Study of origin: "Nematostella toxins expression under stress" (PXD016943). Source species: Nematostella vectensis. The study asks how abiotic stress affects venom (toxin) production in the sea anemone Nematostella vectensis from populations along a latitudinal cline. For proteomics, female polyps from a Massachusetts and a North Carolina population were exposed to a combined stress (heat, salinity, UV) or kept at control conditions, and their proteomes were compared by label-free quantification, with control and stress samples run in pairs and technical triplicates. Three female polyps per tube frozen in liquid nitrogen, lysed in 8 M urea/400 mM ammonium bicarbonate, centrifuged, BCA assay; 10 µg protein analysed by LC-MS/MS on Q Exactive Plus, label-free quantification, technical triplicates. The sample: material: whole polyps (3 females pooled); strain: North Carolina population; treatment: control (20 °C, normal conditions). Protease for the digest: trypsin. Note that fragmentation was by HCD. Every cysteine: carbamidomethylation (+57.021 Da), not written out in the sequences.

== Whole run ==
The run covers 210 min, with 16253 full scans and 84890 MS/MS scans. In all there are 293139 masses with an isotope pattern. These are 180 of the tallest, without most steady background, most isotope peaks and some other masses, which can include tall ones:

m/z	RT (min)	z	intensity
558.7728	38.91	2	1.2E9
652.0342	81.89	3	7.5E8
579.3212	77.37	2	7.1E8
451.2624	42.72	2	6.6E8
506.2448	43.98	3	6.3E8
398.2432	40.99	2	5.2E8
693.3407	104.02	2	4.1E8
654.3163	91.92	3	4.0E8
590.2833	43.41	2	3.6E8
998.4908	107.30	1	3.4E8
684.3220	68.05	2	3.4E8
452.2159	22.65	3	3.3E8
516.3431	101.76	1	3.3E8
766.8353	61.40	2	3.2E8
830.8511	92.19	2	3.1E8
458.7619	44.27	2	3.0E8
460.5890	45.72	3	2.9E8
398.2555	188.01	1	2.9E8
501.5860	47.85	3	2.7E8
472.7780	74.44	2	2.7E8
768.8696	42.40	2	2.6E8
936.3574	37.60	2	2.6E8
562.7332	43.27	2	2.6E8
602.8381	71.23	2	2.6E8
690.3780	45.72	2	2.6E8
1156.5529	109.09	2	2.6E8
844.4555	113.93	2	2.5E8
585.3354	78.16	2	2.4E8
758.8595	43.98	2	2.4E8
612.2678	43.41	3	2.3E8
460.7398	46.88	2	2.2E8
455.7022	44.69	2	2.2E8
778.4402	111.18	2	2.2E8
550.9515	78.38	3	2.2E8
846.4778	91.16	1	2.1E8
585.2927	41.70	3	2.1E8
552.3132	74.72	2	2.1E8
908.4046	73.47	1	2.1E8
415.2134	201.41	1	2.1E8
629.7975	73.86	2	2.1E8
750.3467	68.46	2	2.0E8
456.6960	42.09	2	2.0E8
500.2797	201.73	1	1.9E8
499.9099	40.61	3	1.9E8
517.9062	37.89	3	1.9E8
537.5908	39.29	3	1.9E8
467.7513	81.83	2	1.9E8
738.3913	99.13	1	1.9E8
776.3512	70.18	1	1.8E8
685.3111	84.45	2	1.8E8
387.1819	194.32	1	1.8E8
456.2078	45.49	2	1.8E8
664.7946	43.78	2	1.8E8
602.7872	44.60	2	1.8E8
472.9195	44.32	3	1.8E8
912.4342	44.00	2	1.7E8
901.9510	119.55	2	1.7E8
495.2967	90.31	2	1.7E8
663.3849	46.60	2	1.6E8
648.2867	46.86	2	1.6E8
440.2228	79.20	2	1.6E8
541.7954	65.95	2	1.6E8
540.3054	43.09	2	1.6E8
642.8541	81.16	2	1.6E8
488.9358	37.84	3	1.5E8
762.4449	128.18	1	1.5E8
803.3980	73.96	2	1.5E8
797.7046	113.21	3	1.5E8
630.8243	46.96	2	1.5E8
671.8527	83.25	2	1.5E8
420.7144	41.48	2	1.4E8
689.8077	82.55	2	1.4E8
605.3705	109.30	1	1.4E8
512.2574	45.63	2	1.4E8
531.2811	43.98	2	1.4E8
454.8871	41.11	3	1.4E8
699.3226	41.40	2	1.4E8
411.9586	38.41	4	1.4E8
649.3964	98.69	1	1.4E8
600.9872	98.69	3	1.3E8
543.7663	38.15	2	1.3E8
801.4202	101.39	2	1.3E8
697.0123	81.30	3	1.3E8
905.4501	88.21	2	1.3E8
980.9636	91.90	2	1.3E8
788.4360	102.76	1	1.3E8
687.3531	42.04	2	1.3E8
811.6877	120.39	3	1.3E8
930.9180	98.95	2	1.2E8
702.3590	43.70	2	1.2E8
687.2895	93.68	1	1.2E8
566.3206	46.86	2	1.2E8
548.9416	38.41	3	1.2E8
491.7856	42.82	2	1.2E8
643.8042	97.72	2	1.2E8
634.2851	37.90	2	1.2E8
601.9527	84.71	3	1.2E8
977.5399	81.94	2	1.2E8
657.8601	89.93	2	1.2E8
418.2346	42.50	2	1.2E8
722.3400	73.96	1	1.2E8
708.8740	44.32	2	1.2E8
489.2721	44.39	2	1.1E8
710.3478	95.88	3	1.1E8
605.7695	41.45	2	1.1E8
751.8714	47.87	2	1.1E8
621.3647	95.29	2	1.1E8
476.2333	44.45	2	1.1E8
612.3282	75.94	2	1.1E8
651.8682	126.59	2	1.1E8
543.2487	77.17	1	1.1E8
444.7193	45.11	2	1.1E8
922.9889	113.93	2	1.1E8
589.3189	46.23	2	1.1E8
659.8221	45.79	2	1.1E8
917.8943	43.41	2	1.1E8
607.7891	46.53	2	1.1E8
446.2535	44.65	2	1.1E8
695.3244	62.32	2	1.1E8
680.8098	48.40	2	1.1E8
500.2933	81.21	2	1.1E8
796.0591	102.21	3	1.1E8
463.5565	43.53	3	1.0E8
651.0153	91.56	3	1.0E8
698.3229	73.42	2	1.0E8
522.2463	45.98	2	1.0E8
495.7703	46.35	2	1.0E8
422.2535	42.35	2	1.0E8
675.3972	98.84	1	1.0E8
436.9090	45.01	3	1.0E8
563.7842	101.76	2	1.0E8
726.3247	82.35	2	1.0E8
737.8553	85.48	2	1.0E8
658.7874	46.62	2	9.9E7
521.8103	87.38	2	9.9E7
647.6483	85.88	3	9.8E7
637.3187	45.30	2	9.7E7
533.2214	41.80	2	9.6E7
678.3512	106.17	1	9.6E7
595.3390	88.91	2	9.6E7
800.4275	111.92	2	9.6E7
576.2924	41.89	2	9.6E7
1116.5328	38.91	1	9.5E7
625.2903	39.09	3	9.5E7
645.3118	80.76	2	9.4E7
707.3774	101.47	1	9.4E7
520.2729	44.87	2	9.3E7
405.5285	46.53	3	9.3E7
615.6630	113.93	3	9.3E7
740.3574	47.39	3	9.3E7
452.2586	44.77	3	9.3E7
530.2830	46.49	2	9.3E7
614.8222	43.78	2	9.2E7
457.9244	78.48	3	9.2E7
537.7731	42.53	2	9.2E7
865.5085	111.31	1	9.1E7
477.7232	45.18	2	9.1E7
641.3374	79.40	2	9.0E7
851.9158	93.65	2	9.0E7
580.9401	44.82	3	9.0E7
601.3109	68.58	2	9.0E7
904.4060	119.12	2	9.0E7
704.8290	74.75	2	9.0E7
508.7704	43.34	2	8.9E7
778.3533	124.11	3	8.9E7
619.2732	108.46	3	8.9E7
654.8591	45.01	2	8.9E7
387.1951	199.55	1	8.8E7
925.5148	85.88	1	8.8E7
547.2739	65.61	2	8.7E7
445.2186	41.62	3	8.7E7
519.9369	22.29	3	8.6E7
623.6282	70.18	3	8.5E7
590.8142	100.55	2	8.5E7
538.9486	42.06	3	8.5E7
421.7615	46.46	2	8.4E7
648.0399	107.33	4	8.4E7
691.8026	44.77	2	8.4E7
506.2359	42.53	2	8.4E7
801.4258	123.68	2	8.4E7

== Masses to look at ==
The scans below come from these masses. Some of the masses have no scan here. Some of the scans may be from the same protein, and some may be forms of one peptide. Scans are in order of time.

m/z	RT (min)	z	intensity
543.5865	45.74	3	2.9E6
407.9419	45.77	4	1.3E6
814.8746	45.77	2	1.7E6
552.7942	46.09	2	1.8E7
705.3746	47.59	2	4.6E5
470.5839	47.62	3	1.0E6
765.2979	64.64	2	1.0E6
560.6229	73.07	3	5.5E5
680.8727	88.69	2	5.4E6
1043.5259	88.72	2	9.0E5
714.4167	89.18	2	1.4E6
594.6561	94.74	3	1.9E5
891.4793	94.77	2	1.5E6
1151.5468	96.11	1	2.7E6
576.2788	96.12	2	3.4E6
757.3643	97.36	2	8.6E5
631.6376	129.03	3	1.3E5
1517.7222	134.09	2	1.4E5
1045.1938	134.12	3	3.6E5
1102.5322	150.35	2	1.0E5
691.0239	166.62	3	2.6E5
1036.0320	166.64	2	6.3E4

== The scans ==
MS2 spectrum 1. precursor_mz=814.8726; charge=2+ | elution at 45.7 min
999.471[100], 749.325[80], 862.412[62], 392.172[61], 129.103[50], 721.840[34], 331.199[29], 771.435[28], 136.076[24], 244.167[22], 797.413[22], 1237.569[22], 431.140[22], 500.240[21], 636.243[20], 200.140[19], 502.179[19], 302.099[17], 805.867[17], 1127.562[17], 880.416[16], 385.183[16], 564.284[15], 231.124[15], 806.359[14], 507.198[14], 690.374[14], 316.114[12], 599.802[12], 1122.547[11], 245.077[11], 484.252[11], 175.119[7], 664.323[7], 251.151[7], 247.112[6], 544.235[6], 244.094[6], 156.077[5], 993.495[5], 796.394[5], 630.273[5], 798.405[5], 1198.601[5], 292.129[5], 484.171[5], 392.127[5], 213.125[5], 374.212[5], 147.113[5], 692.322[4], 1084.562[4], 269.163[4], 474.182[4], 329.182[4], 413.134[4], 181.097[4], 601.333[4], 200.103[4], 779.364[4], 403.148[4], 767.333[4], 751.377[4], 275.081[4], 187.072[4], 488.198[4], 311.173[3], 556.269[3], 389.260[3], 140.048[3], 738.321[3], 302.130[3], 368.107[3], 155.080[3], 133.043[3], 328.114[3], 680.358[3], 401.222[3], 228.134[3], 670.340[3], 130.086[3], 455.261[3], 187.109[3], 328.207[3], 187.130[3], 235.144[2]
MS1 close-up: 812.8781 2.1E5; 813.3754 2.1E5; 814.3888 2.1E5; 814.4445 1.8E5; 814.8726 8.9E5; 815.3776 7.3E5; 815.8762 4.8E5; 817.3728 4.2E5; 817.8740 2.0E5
Labelled peaks:
999.471,y8
749.325,y6
862.412,y7
392.172,y3
721.840,y12^2
1237.569,b11
431.140,b4
500.240,y8^2
636.243,y5
200.140,int. AK
502.179,b5
302.099,b3
805.867,precursor-18^2
1127.562,y9
880.416,b8
564.284,y9^2
806.359,precursor-17^2
507.198,y4
316.114,int. DEA
599.802,y10^2
1122.547,b10
245.077,int. DE
175.119,y1
664.323,y11^2
251.151,int. HL
993.495,b9
630.273,b6
1198.601,y10
484.171,b5-18
474.182,a5
329.182,int. EAK
413.134,b4-18
403.148,a4
767.333,b7
187.072,b2
311.173,int. EAK-18
133.043,imm. C(cam)
Candidate sequences:
- ADDEAKHLLEDCGR (99%)
Source protein: UspA domain-containing protein (NEMVEDRAFT_v1g244537, A7SDN9)

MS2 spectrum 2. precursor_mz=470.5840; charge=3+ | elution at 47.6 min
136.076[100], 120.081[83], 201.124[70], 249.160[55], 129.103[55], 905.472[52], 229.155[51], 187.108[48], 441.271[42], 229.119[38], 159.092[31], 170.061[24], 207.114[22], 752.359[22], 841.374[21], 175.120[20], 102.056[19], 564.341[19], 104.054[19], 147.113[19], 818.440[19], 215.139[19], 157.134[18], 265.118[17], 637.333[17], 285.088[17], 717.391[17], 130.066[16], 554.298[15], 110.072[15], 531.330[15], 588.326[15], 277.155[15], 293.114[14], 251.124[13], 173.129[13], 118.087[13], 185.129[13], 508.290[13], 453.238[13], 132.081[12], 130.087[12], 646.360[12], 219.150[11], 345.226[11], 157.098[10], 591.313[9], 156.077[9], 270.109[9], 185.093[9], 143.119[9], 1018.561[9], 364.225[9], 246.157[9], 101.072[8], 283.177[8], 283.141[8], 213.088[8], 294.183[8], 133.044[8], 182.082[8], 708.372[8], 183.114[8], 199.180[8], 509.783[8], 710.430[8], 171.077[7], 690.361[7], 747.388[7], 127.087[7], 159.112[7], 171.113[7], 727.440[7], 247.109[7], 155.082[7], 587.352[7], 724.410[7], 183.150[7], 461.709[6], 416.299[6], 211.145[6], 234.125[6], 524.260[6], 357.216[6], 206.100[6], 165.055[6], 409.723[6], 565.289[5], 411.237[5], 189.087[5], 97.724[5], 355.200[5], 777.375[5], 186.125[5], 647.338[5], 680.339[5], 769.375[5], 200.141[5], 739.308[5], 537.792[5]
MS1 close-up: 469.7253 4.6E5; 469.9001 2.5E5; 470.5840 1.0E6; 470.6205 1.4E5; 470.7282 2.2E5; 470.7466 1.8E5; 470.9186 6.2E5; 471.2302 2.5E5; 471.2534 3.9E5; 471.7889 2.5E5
Labelled peaks:
136.076,imm. Y
201.124,a2
129.103,y1-18
905.472,y8
229.119,b2
102.056,imm. E
147.113,y1
818.440,y7
717.391,y6
531.330,y4
453.238,y8^2
130.087,y1-17
646.360,y5
591.313,y10^2
1018.561,y9
509.783,y9^2
416.299,y3
409.723,y7^2
200.141,y3-17^2
Candidate sequences:
- VEYLSTADDRLK (99%)
Source protein: Dynein heavy chain, cytoplasmic (NEMVEDRAFT_v1g241316, A7RXA1)

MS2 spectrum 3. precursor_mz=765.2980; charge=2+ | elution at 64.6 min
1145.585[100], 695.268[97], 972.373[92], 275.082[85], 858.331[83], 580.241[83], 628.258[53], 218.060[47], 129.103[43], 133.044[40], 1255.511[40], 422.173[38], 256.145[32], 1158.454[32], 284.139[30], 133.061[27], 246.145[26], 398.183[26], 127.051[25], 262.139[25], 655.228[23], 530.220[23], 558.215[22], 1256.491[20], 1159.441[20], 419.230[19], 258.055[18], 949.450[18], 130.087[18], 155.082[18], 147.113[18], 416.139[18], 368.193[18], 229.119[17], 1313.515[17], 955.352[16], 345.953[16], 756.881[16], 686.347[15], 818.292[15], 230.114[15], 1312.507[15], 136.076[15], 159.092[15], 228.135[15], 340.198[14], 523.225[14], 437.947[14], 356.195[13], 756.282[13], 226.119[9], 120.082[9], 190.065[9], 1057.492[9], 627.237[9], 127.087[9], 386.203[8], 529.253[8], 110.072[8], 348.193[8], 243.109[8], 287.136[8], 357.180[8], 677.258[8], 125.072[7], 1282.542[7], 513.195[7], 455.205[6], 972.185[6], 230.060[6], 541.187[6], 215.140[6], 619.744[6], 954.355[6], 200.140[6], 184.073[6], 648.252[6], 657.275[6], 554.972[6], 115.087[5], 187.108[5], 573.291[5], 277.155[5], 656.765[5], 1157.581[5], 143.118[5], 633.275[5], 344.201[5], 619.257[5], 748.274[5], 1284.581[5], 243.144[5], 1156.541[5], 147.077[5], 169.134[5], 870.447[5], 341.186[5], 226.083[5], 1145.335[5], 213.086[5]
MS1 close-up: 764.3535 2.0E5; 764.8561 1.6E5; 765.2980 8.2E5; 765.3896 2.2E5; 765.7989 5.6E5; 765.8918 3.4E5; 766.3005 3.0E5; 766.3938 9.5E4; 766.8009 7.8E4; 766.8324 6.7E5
Labelled peaks:
695.268,y6
972.373,y8
275.082,b3
858.331,y7
580.241,y5
628.258,y10^2
218.060,b2
129.103,y1-18
133.044,a1
1255.511,y10
422.173,y3
256.145,int. PW-28
1158.454,y9
284.139,int. PW
398.183,int. PWN
262.139,y2
655.228,b6-17
530.220,a5
558.215,b5
130.087,y1-17
155.082,int. GP
147.113,y1
955.352,y8-17
818.292,b7-17
136.076,imm. Y
159.092,imm. W
523.225,y4
756.282,precursor-18^2
190.065,a2
127.087,int. GP-28
677.258,y6-18
455.205,int. GPWN
619.744,y10-17^2
954.355,y8-18
648.252,y11-17^2
656.765,y11^2
619.257,y10-18^2
Candidate sequences:
- CGGPWNYDGTCDK (99%)
Source protein: IGFBP N-terminal domain-containing protein (NEMVEDRAFT_v1g203955, A7RYC6)

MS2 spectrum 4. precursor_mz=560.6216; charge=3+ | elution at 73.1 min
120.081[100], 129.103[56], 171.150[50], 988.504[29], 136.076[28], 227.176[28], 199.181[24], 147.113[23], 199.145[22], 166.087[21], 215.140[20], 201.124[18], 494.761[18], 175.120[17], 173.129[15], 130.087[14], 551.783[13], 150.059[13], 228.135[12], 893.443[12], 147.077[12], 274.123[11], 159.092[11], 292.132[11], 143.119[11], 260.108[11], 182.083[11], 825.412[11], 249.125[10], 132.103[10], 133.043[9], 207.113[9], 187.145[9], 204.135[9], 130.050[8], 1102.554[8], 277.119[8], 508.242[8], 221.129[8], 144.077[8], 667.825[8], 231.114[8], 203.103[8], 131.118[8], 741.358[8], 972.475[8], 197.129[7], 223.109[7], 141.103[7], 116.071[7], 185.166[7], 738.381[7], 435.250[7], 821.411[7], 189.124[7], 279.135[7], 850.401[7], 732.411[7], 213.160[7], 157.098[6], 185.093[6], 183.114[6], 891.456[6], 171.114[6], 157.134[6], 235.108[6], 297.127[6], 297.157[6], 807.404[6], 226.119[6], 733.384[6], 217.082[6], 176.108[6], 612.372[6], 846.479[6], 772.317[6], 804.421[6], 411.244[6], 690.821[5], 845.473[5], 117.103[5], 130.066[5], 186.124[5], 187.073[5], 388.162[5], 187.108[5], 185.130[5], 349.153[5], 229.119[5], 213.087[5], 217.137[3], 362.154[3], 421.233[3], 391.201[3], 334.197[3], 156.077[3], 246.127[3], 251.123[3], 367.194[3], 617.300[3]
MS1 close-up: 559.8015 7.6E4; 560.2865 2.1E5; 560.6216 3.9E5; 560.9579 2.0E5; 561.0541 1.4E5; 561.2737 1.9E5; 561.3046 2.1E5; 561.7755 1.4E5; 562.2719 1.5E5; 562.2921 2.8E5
Labelled peaks:
120.081,imm. F
171.150,a2
988.504,y9
199.145,b2
494.761,y9^2
175.120,y1
551.783,y10^2
1102.554,y10
667.825,y12^2
741.358,y13^2
891.456,y8
804.421,y7
617.300,y11^2
Candidate sequences:
- VVFTMNPSSEGLKDR (99%)
Source protein: Dynein heavy chain, cytoplasmic (NEMVEDRAFT_v1g241316, A7RXA1)

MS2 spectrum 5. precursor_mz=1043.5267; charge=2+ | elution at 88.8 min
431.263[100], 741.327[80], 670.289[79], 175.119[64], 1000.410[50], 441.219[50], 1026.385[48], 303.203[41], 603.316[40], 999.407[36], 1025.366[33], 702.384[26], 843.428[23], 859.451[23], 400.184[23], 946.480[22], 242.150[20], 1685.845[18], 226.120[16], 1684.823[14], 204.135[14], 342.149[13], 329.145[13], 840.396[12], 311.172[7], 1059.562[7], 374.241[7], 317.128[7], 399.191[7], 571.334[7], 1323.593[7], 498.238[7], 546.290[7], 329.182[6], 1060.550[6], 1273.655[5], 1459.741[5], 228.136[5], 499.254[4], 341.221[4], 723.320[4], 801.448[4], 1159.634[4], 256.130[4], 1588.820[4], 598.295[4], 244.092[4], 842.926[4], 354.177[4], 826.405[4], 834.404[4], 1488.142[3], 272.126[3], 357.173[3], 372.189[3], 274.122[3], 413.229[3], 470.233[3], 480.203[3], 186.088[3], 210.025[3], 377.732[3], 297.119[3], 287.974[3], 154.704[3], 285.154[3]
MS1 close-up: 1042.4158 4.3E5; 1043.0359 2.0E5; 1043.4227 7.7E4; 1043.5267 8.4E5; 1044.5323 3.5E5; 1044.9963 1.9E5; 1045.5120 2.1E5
Labelled peaks:
175.119,y1
843.428,y15^2
859.451,y7
946.480,y8
242.150,b2
1685.845,y15
311.172,b3-18
1059.562,y9
329.182,b3
1273.655,y11
1459.741,y13
834.404,y15-18^2
Candidate sequences:
- IQSAPQ(+0.98)GEDVLSPSMQLQR selected as M+1 (70%)
- IQSAPQGEDVLSPSMQLQR selected as M+2 (20%)
The extra dalton could be deamidation or an isotope peak.
Source protein: Dynein heavy chain, cytoplasmic (NEMVEDRAFT_v1g241316, A7RXA1)

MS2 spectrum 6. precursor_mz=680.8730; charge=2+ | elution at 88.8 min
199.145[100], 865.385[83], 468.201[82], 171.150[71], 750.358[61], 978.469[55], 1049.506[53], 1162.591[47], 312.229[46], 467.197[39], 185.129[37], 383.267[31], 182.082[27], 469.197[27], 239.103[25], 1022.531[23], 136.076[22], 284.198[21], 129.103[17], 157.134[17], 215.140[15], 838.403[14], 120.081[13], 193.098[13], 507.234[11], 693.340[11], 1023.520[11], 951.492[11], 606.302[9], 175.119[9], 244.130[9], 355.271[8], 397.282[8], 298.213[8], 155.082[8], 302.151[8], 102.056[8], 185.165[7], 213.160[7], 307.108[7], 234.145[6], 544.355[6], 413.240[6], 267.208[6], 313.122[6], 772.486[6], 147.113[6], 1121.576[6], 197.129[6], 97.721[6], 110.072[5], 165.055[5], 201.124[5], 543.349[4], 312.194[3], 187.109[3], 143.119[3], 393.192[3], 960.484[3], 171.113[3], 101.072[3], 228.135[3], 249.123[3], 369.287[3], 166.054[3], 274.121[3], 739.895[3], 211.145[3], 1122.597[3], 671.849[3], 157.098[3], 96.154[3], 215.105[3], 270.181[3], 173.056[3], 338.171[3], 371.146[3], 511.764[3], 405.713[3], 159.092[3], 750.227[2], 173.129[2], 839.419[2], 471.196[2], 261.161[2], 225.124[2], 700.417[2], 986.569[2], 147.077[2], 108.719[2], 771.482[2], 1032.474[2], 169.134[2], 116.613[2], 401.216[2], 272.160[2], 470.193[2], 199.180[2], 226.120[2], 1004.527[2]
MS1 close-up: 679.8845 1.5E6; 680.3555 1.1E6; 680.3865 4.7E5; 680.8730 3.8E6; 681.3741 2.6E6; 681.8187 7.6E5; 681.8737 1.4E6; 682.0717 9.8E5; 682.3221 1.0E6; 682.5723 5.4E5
Labelled peaks:
199.145,b2
865.385,y8
171.150,a2
750.358,y7
978.469,y9
1049.506,y10
1162.591,y11
312.229,b3
185.129,int. LA
383.267,b4
284.198,int. VLA
157.134,int. LA-28
507.234,y4
693.340,y6
606.302,y5
175.119,y1
244.130,int. GSV
355.271,a4
397.282,int. VLAL
298.213,int. LAL
185.165,int. VL-28
213.160,int. VL
413.240,int. LALD
187.109,int. SV
393.192,y3
173.056,int. DG
1032.474,y10-17
226.120,int. GSV-18
Candidate sequences:
- VVLALDGSVNSMR (99%)
Source protein: UspA domain-containing protein (NEMVEDRAFT_v1g244537, A7SDN9)

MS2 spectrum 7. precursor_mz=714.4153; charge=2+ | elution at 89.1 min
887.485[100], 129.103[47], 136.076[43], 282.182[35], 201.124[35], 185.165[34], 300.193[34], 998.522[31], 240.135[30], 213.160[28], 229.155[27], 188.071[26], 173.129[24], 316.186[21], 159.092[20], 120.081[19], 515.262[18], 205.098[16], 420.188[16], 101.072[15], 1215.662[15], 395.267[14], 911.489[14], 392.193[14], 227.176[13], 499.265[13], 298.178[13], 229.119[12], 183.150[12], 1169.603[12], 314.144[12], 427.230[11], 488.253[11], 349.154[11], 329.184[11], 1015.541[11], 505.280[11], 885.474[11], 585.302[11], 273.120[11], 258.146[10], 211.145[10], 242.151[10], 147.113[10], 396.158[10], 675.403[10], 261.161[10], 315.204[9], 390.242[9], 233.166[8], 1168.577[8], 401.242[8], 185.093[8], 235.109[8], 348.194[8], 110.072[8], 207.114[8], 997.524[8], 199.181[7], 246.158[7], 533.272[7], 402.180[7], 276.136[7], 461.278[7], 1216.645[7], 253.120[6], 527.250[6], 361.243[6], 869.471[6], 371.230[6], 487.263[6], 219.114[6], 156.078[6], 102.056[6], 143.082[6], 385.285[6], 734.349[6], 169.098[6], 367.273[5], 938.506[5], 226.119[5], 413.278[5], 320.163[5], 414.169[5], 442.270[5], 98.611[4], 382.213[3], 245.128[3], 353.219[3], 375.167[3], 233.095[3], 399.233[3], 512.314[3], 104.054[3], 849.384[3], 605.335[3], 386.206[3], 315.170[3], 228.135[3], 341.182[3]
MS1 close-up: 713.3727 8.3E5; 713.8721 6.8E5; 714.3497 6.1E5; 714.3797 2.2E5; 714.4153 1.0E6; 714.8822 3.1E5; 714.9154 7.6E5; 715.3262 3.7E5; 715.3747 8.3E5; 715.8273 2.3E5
Labelled peaks:
887.485,y9
129.103,y1-18
282.182,b3-18
185.165,a2
300.193,b3
998.522,y10-17
240.135,int. TGV-18
213.160,b2
101.072,imm. Q
1215.662,y12
395.267,b4-18
911.489,b9
499.265,y10-18^2
329.184,int. SIQ
1015.541,y10
258.146,int. TGV
147.113,y1
675.403,y7
997.524,y10-18
527.250,int. PDGTGV
361.243,y3
869.471,y9-18
371.230,int. GVTI
385.285,a4
413.278,b4
442.270,int. LSIQ
Candidate sequences:
- VLSIQPDGTGVTIK (99%)
Source protein: FAD dependent oxidoreductase domain-containing protein (NEMVEDRAFT_v1g161912, A7RRI9)

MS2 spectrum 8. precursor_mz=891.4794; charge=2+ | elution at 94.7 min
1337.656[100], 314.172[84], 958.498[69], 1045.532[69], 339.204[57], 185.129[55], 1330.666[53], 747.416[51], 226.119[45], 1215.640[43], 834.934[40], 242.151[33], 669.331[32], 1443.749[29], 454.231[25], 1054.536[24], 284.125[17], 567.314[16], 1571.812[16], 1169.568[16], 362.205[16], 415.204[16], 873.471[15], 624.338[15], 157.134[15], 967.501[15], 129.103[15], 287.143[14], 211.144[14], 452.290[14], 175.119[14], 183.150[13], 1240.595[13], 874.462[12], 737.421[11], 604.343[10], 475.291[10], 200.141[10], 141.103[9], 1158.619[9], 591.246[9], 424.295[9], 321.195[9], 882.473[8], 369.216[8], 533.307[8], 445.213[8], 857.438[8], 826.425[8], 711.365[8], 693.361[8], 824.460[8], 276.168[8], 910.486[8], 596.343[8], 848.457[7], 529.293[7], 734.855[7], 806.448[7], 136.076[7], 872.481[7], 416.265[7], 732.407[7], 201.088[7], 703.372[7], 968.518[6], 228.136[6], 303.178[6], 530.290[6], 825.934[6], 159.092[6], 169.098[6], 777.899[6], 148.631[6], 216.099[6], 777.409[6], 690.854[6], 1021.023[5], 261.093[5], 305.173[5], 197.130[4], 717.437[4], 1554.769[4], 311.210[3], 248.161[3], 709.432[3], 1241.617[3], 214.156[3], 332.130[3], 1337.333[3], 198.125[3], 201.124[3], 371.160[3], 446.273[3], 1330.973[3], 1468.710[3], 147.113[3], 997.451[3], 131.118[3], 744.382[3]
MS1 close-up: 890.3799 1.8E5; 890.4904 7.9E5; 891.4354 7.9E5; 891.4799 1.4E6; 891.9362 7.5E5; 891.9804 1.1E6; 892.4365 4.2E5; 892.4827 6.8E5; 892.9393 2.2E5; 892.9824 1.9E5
Labelled peaks:
958.498,y9
1045.532,y10
339.204,b3
1330.666,y13
1215.640,y12
834.934,y16^2
1443.749,y14
454.231,int. PQID
567.314,b5
1571.812,y15
624.338,b6
211.144,b2
452.290,b4
175.119,y1
183.150,a2
737.421,b7
604.343,y6
1158.619,y11
424.295,a4
321.195,b3-18
882.473,precursor-18^2
533.307,y5
826.425,y16-17^2
824.460,b8
276.168,y2
596.343,a6
806.448,b8-18
732.407,y7
825.934,y16-18^2
777.899,y15-17^2
216.099,int. ASG
777.409,y15-18^2
1554.769,y15-17
311.210,a3
709.432,a7
446.273,y4
Candidate sequences:
- IPQIDGLSPEQASGITR (99%)
Source protein: Dynein heavy chain, cytoplasmic (NEMVEDRAFT_v1g241316, A7RXA1)

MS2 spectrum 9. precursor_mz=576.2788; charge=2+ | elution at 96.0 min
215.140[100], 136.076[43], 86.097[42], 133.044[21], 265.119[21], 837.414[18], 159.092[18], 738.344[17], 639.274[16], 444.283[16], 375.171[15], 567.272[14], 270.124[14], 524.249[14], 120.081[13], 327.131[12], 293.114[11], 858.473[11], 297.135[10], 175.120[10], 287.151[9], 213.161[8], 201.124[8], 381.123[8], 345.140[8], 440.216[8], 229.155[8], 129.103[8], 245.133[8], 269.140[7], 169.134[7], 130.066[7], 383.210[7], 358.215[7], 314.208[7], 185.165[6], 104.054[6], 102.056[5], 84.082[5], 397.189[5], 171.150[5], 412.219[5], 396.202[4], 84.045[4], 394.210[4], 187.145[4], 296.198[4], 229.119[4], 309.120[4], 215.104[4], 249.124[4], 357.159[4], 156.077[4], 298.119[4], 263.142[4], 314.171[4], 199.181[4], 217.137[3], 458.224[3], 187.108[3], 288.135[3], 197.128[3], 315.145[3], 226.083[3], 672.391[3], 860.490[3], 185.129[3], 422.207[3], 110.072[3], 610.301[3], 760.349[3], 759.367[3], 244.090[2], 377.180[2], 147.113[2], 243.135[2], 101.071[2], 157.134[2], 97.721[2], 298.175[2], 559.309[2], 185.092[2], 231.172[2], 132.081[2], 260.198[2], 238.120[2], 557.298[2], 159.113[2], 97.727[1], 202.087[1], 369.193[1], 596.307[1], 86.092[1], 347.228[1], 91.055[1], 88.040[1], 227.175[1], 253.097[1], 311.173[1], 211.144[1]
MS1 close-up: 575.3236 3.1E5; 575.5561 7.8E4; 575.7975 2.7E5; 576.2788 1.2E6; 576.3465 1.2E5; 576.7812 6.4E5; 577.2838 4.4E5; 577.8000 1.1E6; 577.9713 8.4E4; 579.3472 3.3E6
Labelled peaks:
837.414,y7
159.092,imm. W
738.344,y6
639.274,y5
567.272,precursor-18^2
524.249,y4
120.081,imm. F
297.135,b2-18
175.120,y1
287.151,a2
397.189,b3-17
396.202,b3-18
84.045,imm. Q-17
298.119,b2-17
314.171,int. VVD
315.145,b2
610.301,b5-18
377.180,y3
101.071,a1
88.040,imm. D
Candidate sequences:
- QWVVDFSDR (99%)
Source protein: Dynein heavy chain, cytoplasmic (NEMVEDRAFT_v1g241316, A7RXA1)

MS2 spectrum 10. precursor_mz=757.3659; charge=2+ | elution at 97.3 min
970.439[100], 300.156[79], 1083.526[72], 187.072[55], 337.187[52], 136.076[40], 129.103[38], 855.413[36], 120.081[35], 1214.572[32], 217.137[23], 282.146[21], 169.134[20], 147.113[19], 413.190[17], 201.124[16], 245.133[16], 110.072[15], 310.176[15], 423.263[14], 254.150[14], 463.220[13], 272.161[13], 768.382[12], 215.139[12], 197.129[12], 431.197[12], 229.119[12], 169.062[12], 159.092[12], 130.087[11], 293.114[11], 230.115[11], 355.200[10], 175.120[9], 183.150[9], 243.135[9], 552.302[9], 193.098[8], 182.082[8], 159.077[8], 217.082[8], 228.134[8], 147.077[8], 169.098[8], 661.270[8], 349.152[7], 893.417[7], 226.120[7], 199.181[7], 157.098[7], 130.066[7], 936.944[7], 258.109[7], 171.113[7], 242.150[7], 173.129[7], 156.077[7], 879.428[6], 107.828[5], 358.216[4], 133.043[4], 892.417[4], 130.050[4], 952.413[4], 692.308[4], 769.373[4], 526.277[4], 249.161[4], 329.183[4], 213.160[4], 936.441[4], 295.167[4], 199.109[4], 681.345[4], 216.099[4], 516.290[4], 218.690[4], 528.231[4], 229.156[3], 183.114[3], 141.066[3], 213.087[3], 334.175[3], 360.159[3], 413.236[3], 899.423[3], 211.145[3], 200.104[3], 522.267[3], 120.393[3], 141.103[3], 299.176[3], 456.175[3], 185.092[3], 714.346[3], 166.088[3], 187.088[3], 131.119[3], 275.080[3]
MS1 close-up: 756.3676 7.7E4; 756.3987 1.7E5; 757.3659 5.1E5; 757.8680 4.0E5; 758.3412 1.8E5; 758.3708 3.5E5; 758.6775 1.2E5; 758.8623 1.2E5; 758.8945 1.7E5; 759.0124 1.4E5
Labelled peaks:
970.439,y8
300.156,b3
1083.526,y9
187.072,b2
136.076,imm. Y
129.103,y1-18
855.413,y7
1214.572,y10
217.137,int. LM-28
282.146,b3-18
147.113,y1
413.190,b4-18
201.124,int. LD-28
245.133,int. LM
310.176,y2
423.263,y3
272.161,a3
768.382,y6
215.139,int. EL-28
431.197,b4
229.119,int. LD
169.062,b2-18
130.087,y1-17
243.135,int. EL
552.302,y4
159.077,a2
217.082,int. SE
171.113,int. GL
358.216,int. LML
526.277,b5-18
681.345,y5
360.159,int. MLD
Candidate sequences:
- EGLMLDSSEELYK (99%)
Source protein: Dynein heavy chain, cytoplasmic (NEMVEDRAFT_v1g241316, A7RXA1)

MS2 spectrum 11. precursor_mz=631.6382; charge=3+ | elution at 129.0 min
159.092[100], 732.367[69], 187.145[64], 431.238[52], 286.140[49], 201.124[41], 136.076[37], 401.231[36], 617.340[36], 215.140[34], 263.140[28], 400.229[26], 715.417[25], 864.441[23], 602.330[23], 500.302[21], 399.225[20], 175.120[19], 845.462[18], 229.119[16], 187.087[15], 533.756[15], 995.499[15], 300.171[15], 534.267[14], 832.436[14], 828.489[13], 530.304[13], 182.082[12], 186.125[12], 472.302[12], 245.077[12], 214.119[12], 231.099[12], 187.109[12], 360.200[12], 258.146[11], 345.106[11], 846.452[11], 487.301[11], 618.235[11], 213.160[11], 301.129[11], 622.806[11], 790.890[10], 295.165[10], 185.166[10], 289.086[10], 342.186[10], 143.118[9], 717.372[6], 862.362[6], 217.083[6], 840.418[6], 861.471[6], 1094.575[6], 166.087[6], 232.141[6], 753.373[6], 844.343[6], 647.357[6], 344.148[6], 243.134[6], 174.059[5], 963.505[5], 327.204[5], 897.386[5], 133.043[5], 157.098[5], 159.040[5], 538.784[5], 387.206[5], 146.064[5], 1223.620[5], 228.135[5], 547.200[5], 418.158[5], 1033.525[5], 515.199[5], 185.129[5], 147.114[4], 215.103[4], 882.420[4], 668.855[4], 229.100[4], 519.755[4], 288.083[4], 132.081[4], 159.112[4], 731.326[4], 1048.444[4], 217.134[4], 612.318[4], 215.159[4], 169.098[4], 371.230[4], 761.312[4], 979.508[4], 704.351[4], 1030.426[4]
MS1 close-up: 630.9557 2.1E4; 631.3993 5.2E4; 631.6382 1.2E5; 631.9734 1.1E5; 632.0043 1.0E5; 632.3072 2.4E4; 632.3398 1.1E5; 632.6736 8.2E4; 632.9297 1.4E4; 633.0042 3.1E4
Labelled peaks:
159.092,imm. W
732.367,y7
431.238,y4
617.340,y6
175.120,y1
845.462,y8
300.171,y6-18^2
530.304,y5
360.200,y3
258.146,int. SVA
862.362,b8
232.141,y2
844.343,b8-18
133.043,imm. C(cam)
157.098,b2
515.199,b5-18
1048.444,b9
761.312,b7
1030.426,b9-18
Candidate sequences:
- VGCDTLDTWLDSVAQGR (99%)
Source protein: Dynein heavy chain, cytoplasmic (NEMVEDRAFT_v1g241316, A7RXA1)

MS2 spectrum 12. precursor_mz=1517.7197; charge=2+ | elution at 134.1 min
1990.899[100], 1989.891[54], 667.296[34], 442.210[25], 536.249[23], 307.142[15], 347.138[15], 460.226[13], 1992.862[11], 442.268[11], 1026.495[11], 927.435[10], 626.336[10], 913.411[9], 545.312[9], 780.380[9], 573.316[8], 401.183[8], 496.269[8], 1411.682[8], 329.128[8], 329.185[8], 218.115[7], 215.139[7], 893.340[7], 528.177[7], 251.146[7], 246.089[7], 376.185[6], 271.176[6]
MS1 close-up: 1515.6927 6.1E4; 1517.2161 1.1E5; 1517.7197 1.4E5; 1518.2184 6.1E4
Labelled peaks:
1990.899,y17 iso1
1989.891,y17
667.296,y5
442.210,b4-18
536.249,y4
307.142,y2
347.138,b3
460.226,b4
442.268,int. NTLL
1026.495,b10-17
927.435,b9-17
626.336,b6-18
545.312,a5
780.380,y6
573.316,b5
329.128,b3-18
215.139,int. TL
246.089,b2
Candidate sequences:
- MNTLLANGEVPGLFEGDEYTTLMTQCK selected as M+2 (70%)
- MNTLLAN(+0.98)GEVPGLFEGDEYTTLMTQCK selected as M+1 (20%)
The extra dalton could be deamidation or an isotope peak.
Source protein: Dynein heavy chain, cytoplasmic (NEMVEDRAFT_v1g241316, A7RXA1)

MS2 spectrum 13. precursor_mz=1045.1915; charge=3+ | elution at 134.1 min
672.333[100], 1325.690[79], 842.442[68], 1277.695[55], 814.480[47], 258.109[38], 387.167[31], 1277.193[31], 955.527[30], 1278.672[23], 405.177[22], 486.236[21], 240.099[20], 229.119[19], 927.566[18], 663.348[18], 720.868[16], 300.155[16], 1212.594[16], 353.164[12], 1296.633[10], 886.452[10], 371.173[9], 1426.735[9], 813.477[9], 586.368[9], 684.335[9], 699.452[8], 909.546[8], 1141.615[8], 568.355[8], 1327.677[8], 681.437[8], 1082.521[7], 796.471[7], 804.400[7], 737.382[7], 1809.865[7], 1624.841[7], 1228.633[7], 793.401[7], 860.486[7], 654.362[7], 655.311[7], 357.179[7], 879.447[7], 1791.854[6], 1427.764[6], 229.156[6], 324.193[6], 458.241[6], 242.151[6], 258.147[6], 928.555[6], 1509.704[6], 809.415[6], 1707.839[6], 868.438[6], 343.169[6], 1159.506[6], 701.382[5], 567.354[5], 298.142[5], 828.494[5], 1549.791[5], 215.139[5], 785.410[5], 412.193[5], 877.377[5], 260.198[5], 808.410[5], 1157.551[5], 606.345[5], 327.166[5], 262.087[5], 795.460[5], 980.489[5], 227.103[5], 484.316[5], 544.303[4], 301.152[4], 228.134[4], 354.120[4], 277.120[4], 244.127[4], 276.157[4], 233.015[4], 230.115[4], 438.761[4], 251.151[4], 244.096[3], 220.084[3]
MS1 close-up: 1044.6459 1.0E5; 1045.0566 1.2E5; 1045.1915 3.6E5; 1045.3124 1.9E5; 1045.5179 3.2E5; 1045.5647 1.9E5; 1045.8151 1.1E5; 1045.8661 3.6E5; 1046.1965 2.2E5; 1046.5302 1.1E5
Labelled peaks:
672.333,y6
1325.690,y12
842.442,y8
258.109,b2
387.167,b3-18
955.527,y9
405.177,b3
486.236,b4-18
240.099,b2-18
229.119,int. VE
663.348,y12^2
353.164,int. PSW-18
1296.633,b10
371.173,int. PSW
1426.735,y13
1141.615,y10
1228.633,y11
654.362,int. PSWLGL
655.311,y6-17
1791.854,b15-17
258.147,y2-18
1707.839,b14
785.410,y7
327.166,int. QTP
301.152,int. AQT
228.134,int. VQ
276.157,y2
230.115,a2
251.151,int. HL
Candidate sequences:
- EQFVQWVEHLPDAQTPSWLGLPNNAEK (90%)
Source protein: Dynein heavy chain, cytoplasmic (NEMVEDRAFT_v1g241316, A7RXA1)

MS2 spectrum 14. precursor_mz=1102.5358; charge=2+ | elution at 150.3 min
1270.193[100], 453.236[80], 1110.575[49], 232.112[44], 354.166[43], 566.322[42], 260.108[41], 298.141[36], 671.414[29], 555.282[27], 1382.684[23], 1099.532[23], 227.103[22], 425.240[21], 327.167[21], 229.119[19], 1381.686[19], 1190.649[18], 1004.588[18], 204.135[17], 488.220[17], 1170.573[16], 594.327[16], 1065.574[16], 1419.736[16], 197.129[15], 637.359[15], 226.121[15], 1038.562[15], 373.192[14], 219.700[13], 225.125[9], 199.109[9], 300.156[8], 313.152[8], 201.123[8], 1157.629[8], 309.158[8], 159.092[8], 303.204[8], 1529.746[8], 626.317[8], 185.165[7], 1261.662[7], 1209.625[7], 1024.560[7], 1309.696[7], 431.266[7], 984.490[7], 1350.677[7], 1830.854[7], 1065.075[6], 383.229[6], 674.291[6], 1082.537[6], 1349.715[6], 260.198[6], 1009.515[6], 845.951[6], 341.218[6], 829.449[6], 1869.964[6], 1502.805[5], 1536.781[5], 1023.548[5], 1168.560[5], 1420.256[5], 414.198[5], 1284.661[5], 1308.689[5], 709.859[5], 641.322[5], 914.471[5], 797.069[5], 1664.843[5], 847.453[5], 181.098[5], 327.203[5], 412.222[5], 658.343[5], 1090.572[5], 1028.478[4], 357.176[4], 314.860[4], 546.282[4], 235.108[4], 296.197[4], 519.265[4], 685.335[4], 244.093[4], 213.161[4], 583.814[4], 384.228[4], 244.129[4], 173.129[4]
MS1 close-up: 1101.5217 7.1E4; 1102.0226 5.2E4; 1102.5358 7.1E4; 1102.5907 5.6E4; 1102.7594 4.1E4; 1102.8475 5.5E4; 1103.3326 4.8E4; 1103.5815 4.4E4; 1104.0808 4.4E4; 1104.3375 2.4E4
Labelled peaks:
232.112,a2
260.108,b2
1382.684,y13 iso1
1381.686,y13
204.135,y2
488.220,b4
594.327,y5
373.192,b3
159.092,imm. W
303.204,y3
1209.625,y11
1024.560,y10 iso1
431.266,y4
674.291,b5
1023.548,y10
Candidate sequences:
- CVLDWFGDWSTGALYQVGK selected as M+2 (99%)
Source protein: Dynein heavy chain, cytoplasmic (NEMVEDRAFT_v1g241316, A7RXA1)

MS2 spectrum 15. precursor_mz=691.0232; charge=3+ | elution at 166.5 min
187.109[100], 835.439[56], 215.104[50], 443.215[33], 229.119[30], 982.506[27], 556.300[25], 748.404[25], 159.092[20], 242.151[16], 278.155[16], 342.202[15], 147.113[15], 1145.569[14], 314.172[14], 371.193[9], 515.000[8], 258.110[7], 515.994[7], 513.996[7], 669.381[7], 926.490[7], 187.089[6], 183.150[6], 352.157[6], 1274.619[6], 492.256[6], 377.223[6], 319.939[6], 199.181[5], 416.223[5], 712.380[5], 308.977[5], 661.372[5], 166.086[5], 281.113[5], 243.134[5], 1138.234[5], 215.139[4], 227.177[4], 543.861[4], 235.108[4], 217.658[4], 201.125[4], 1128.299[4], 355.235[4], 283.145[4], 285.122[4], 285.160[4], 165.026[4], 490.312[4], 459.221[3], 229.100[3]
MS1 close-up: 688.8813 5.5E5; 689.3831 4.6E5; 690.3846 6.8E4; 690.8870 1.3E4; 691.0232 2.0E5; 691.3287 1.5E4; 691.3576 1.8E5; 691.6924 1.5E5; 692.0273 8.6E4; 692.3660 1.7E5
Labelled peaks:
187.109,a2
835.439,y8
215.104,b2
443.215,b4
229.119,int. VE
982.506,y9
556.300,b5
748.404,y7
242.151,int. LQ
278.155,y2
342.202,int. VEI
147.113,y1
1145.569,y10
314.172,b3
371.193,int. LQE
258.110,int. QE
669.381,b6
926.490,b8
1274.619,y11
377.223,y3
199.181,int. IL-28
661.372,y6
243.134,int. EI
215.139,int. EI-28
227.177,int. IL
235.108,int. FS
201.125,int. VE-28
355.235,int. ILQ
490.312,y4
Candidate sequences:
- DVVEILQEYFSSNGLVMK (99%)
Source protein: Dynein heavy chain, cytoplasmic (NEMVEDRAFT_v1g241316, A7RXA1)

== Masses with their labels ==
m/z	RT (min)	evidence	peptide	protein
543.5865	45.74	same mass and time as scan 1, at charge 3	ADDEAKHLLEDCGR	UspA domain-containing protein (A7SDN9)
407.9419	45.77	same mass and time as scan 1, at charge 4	ADDEAKHLLEDCGR	UspA domain-containing protein (A7SDN9)
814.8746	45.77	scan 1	ADDEAKHLLEDCGR	UspA domain-containing protein (A7SDN9)
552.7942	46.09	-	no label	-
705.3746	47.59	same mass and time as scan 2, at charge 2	VEYLSTADDRLK	Dynein heavy chain, cytoplasmic (A7RXA1)
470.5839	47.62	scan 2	VEYLSTADDRLK	Dynein heavy chain, cytoplasmic (A7RXA1)
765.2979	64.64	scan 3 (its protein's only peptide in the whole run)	CGGPWNYDGTCDK	IGFBP N-terminal domain-containing protein (A7RYC6) (rests on one peptide)
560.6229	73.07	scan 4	VVFTMNPSSEGLKDR	Dynein heavy chain, cytoplasmic (A7RXA1)
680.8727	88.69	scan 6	VVLALDGSVNSMR	UspA domain-containing protein (A7SDN9)
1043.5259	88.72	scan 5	IQSAPQ(+0.98)GEDVLSPSMQLQR selected as M+1 (uncertain)	Dynein heavy chain, cytoplasmic (A7RXA1)
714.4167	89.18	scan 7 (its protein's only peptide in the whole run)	VLSIQPDGTGVTIK	FAD dependent oxidoreductase domain-containing protein (A7RRI9) (rests on one peptide)
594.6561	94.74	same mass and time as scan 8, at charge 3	IPQIDGLSPEQASGITR	Dynein heavy chain, cytoplasmic (A7RXA1)
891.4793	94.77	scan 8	IPQIDGLSPEQASGITR	Dynein heavy chain, cytoplasmic (A7RXA1)
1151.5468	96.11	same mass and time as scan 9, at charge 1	QWVVDFSDR	Dynein heavy chain, cytoplasmic (A7RXA1)
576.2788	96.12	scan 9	QWVVDFSDR	Dynein heavy chain, cytoplasmic (A7RXA1)
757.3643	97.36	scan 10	EGLMLDSSEELYK	Dynein heavy chain, cytoplasmic (A7RXA1)
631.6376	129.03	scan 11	VGCDTLDTWLDSVAQGR	Dynein heavy chain, cytoplasmic (A7RXA1)
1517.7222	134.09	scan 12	MNTLLANGEVPGLFEGDEYTTLMTQCK selected as M+2 (uncertain)	Dynein heavy chain, cytoplasmic (A7RXA1)
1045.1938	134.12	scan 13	EQFVQWVEHLPDAQTPSWLGLPNNAEK	Dynein heavy chain, cytoplasmic (A7RXA1)
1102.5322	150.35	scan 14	CVLDWFGDWSTGALYQVGK selected as M+2	Dynein heavy chain, cytoplasmic (A7RXA1)
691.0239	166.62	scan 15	DVVEILQEYFSSNGLVMK	Dynein heavy chain, cytoplasmic (A7RXA1)
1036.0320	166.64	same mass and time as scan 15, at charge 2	DVVEILQEYFSSNGLVMK	Dynein heavy chain, cytoplasmic (A7RXA1)

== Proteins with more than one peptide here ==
- Scans 1 and 6: 2 peptides of UspA domain-containing protein (NEMVEDRAFT_v1g244537, A7SDN9). These scans cover residues 12-24 and 73-86 of its 177 residues.
- Scans 2, 4, 5, 8, 9, 10, 11, 12, 13, 14 and 15: 11 peptides of Dynein heavy chain, cytoplasmic (NEMVEDRAFT_v1g241316, A7RXA1). These scans cover residues 2399-2435, 3008-3034, 3040-3052, 3064-3078, 3089-3107, 3550-3561, 3920-3936, 4214-4230, 4305-4331 and 4478-4486 of its 4655 residues.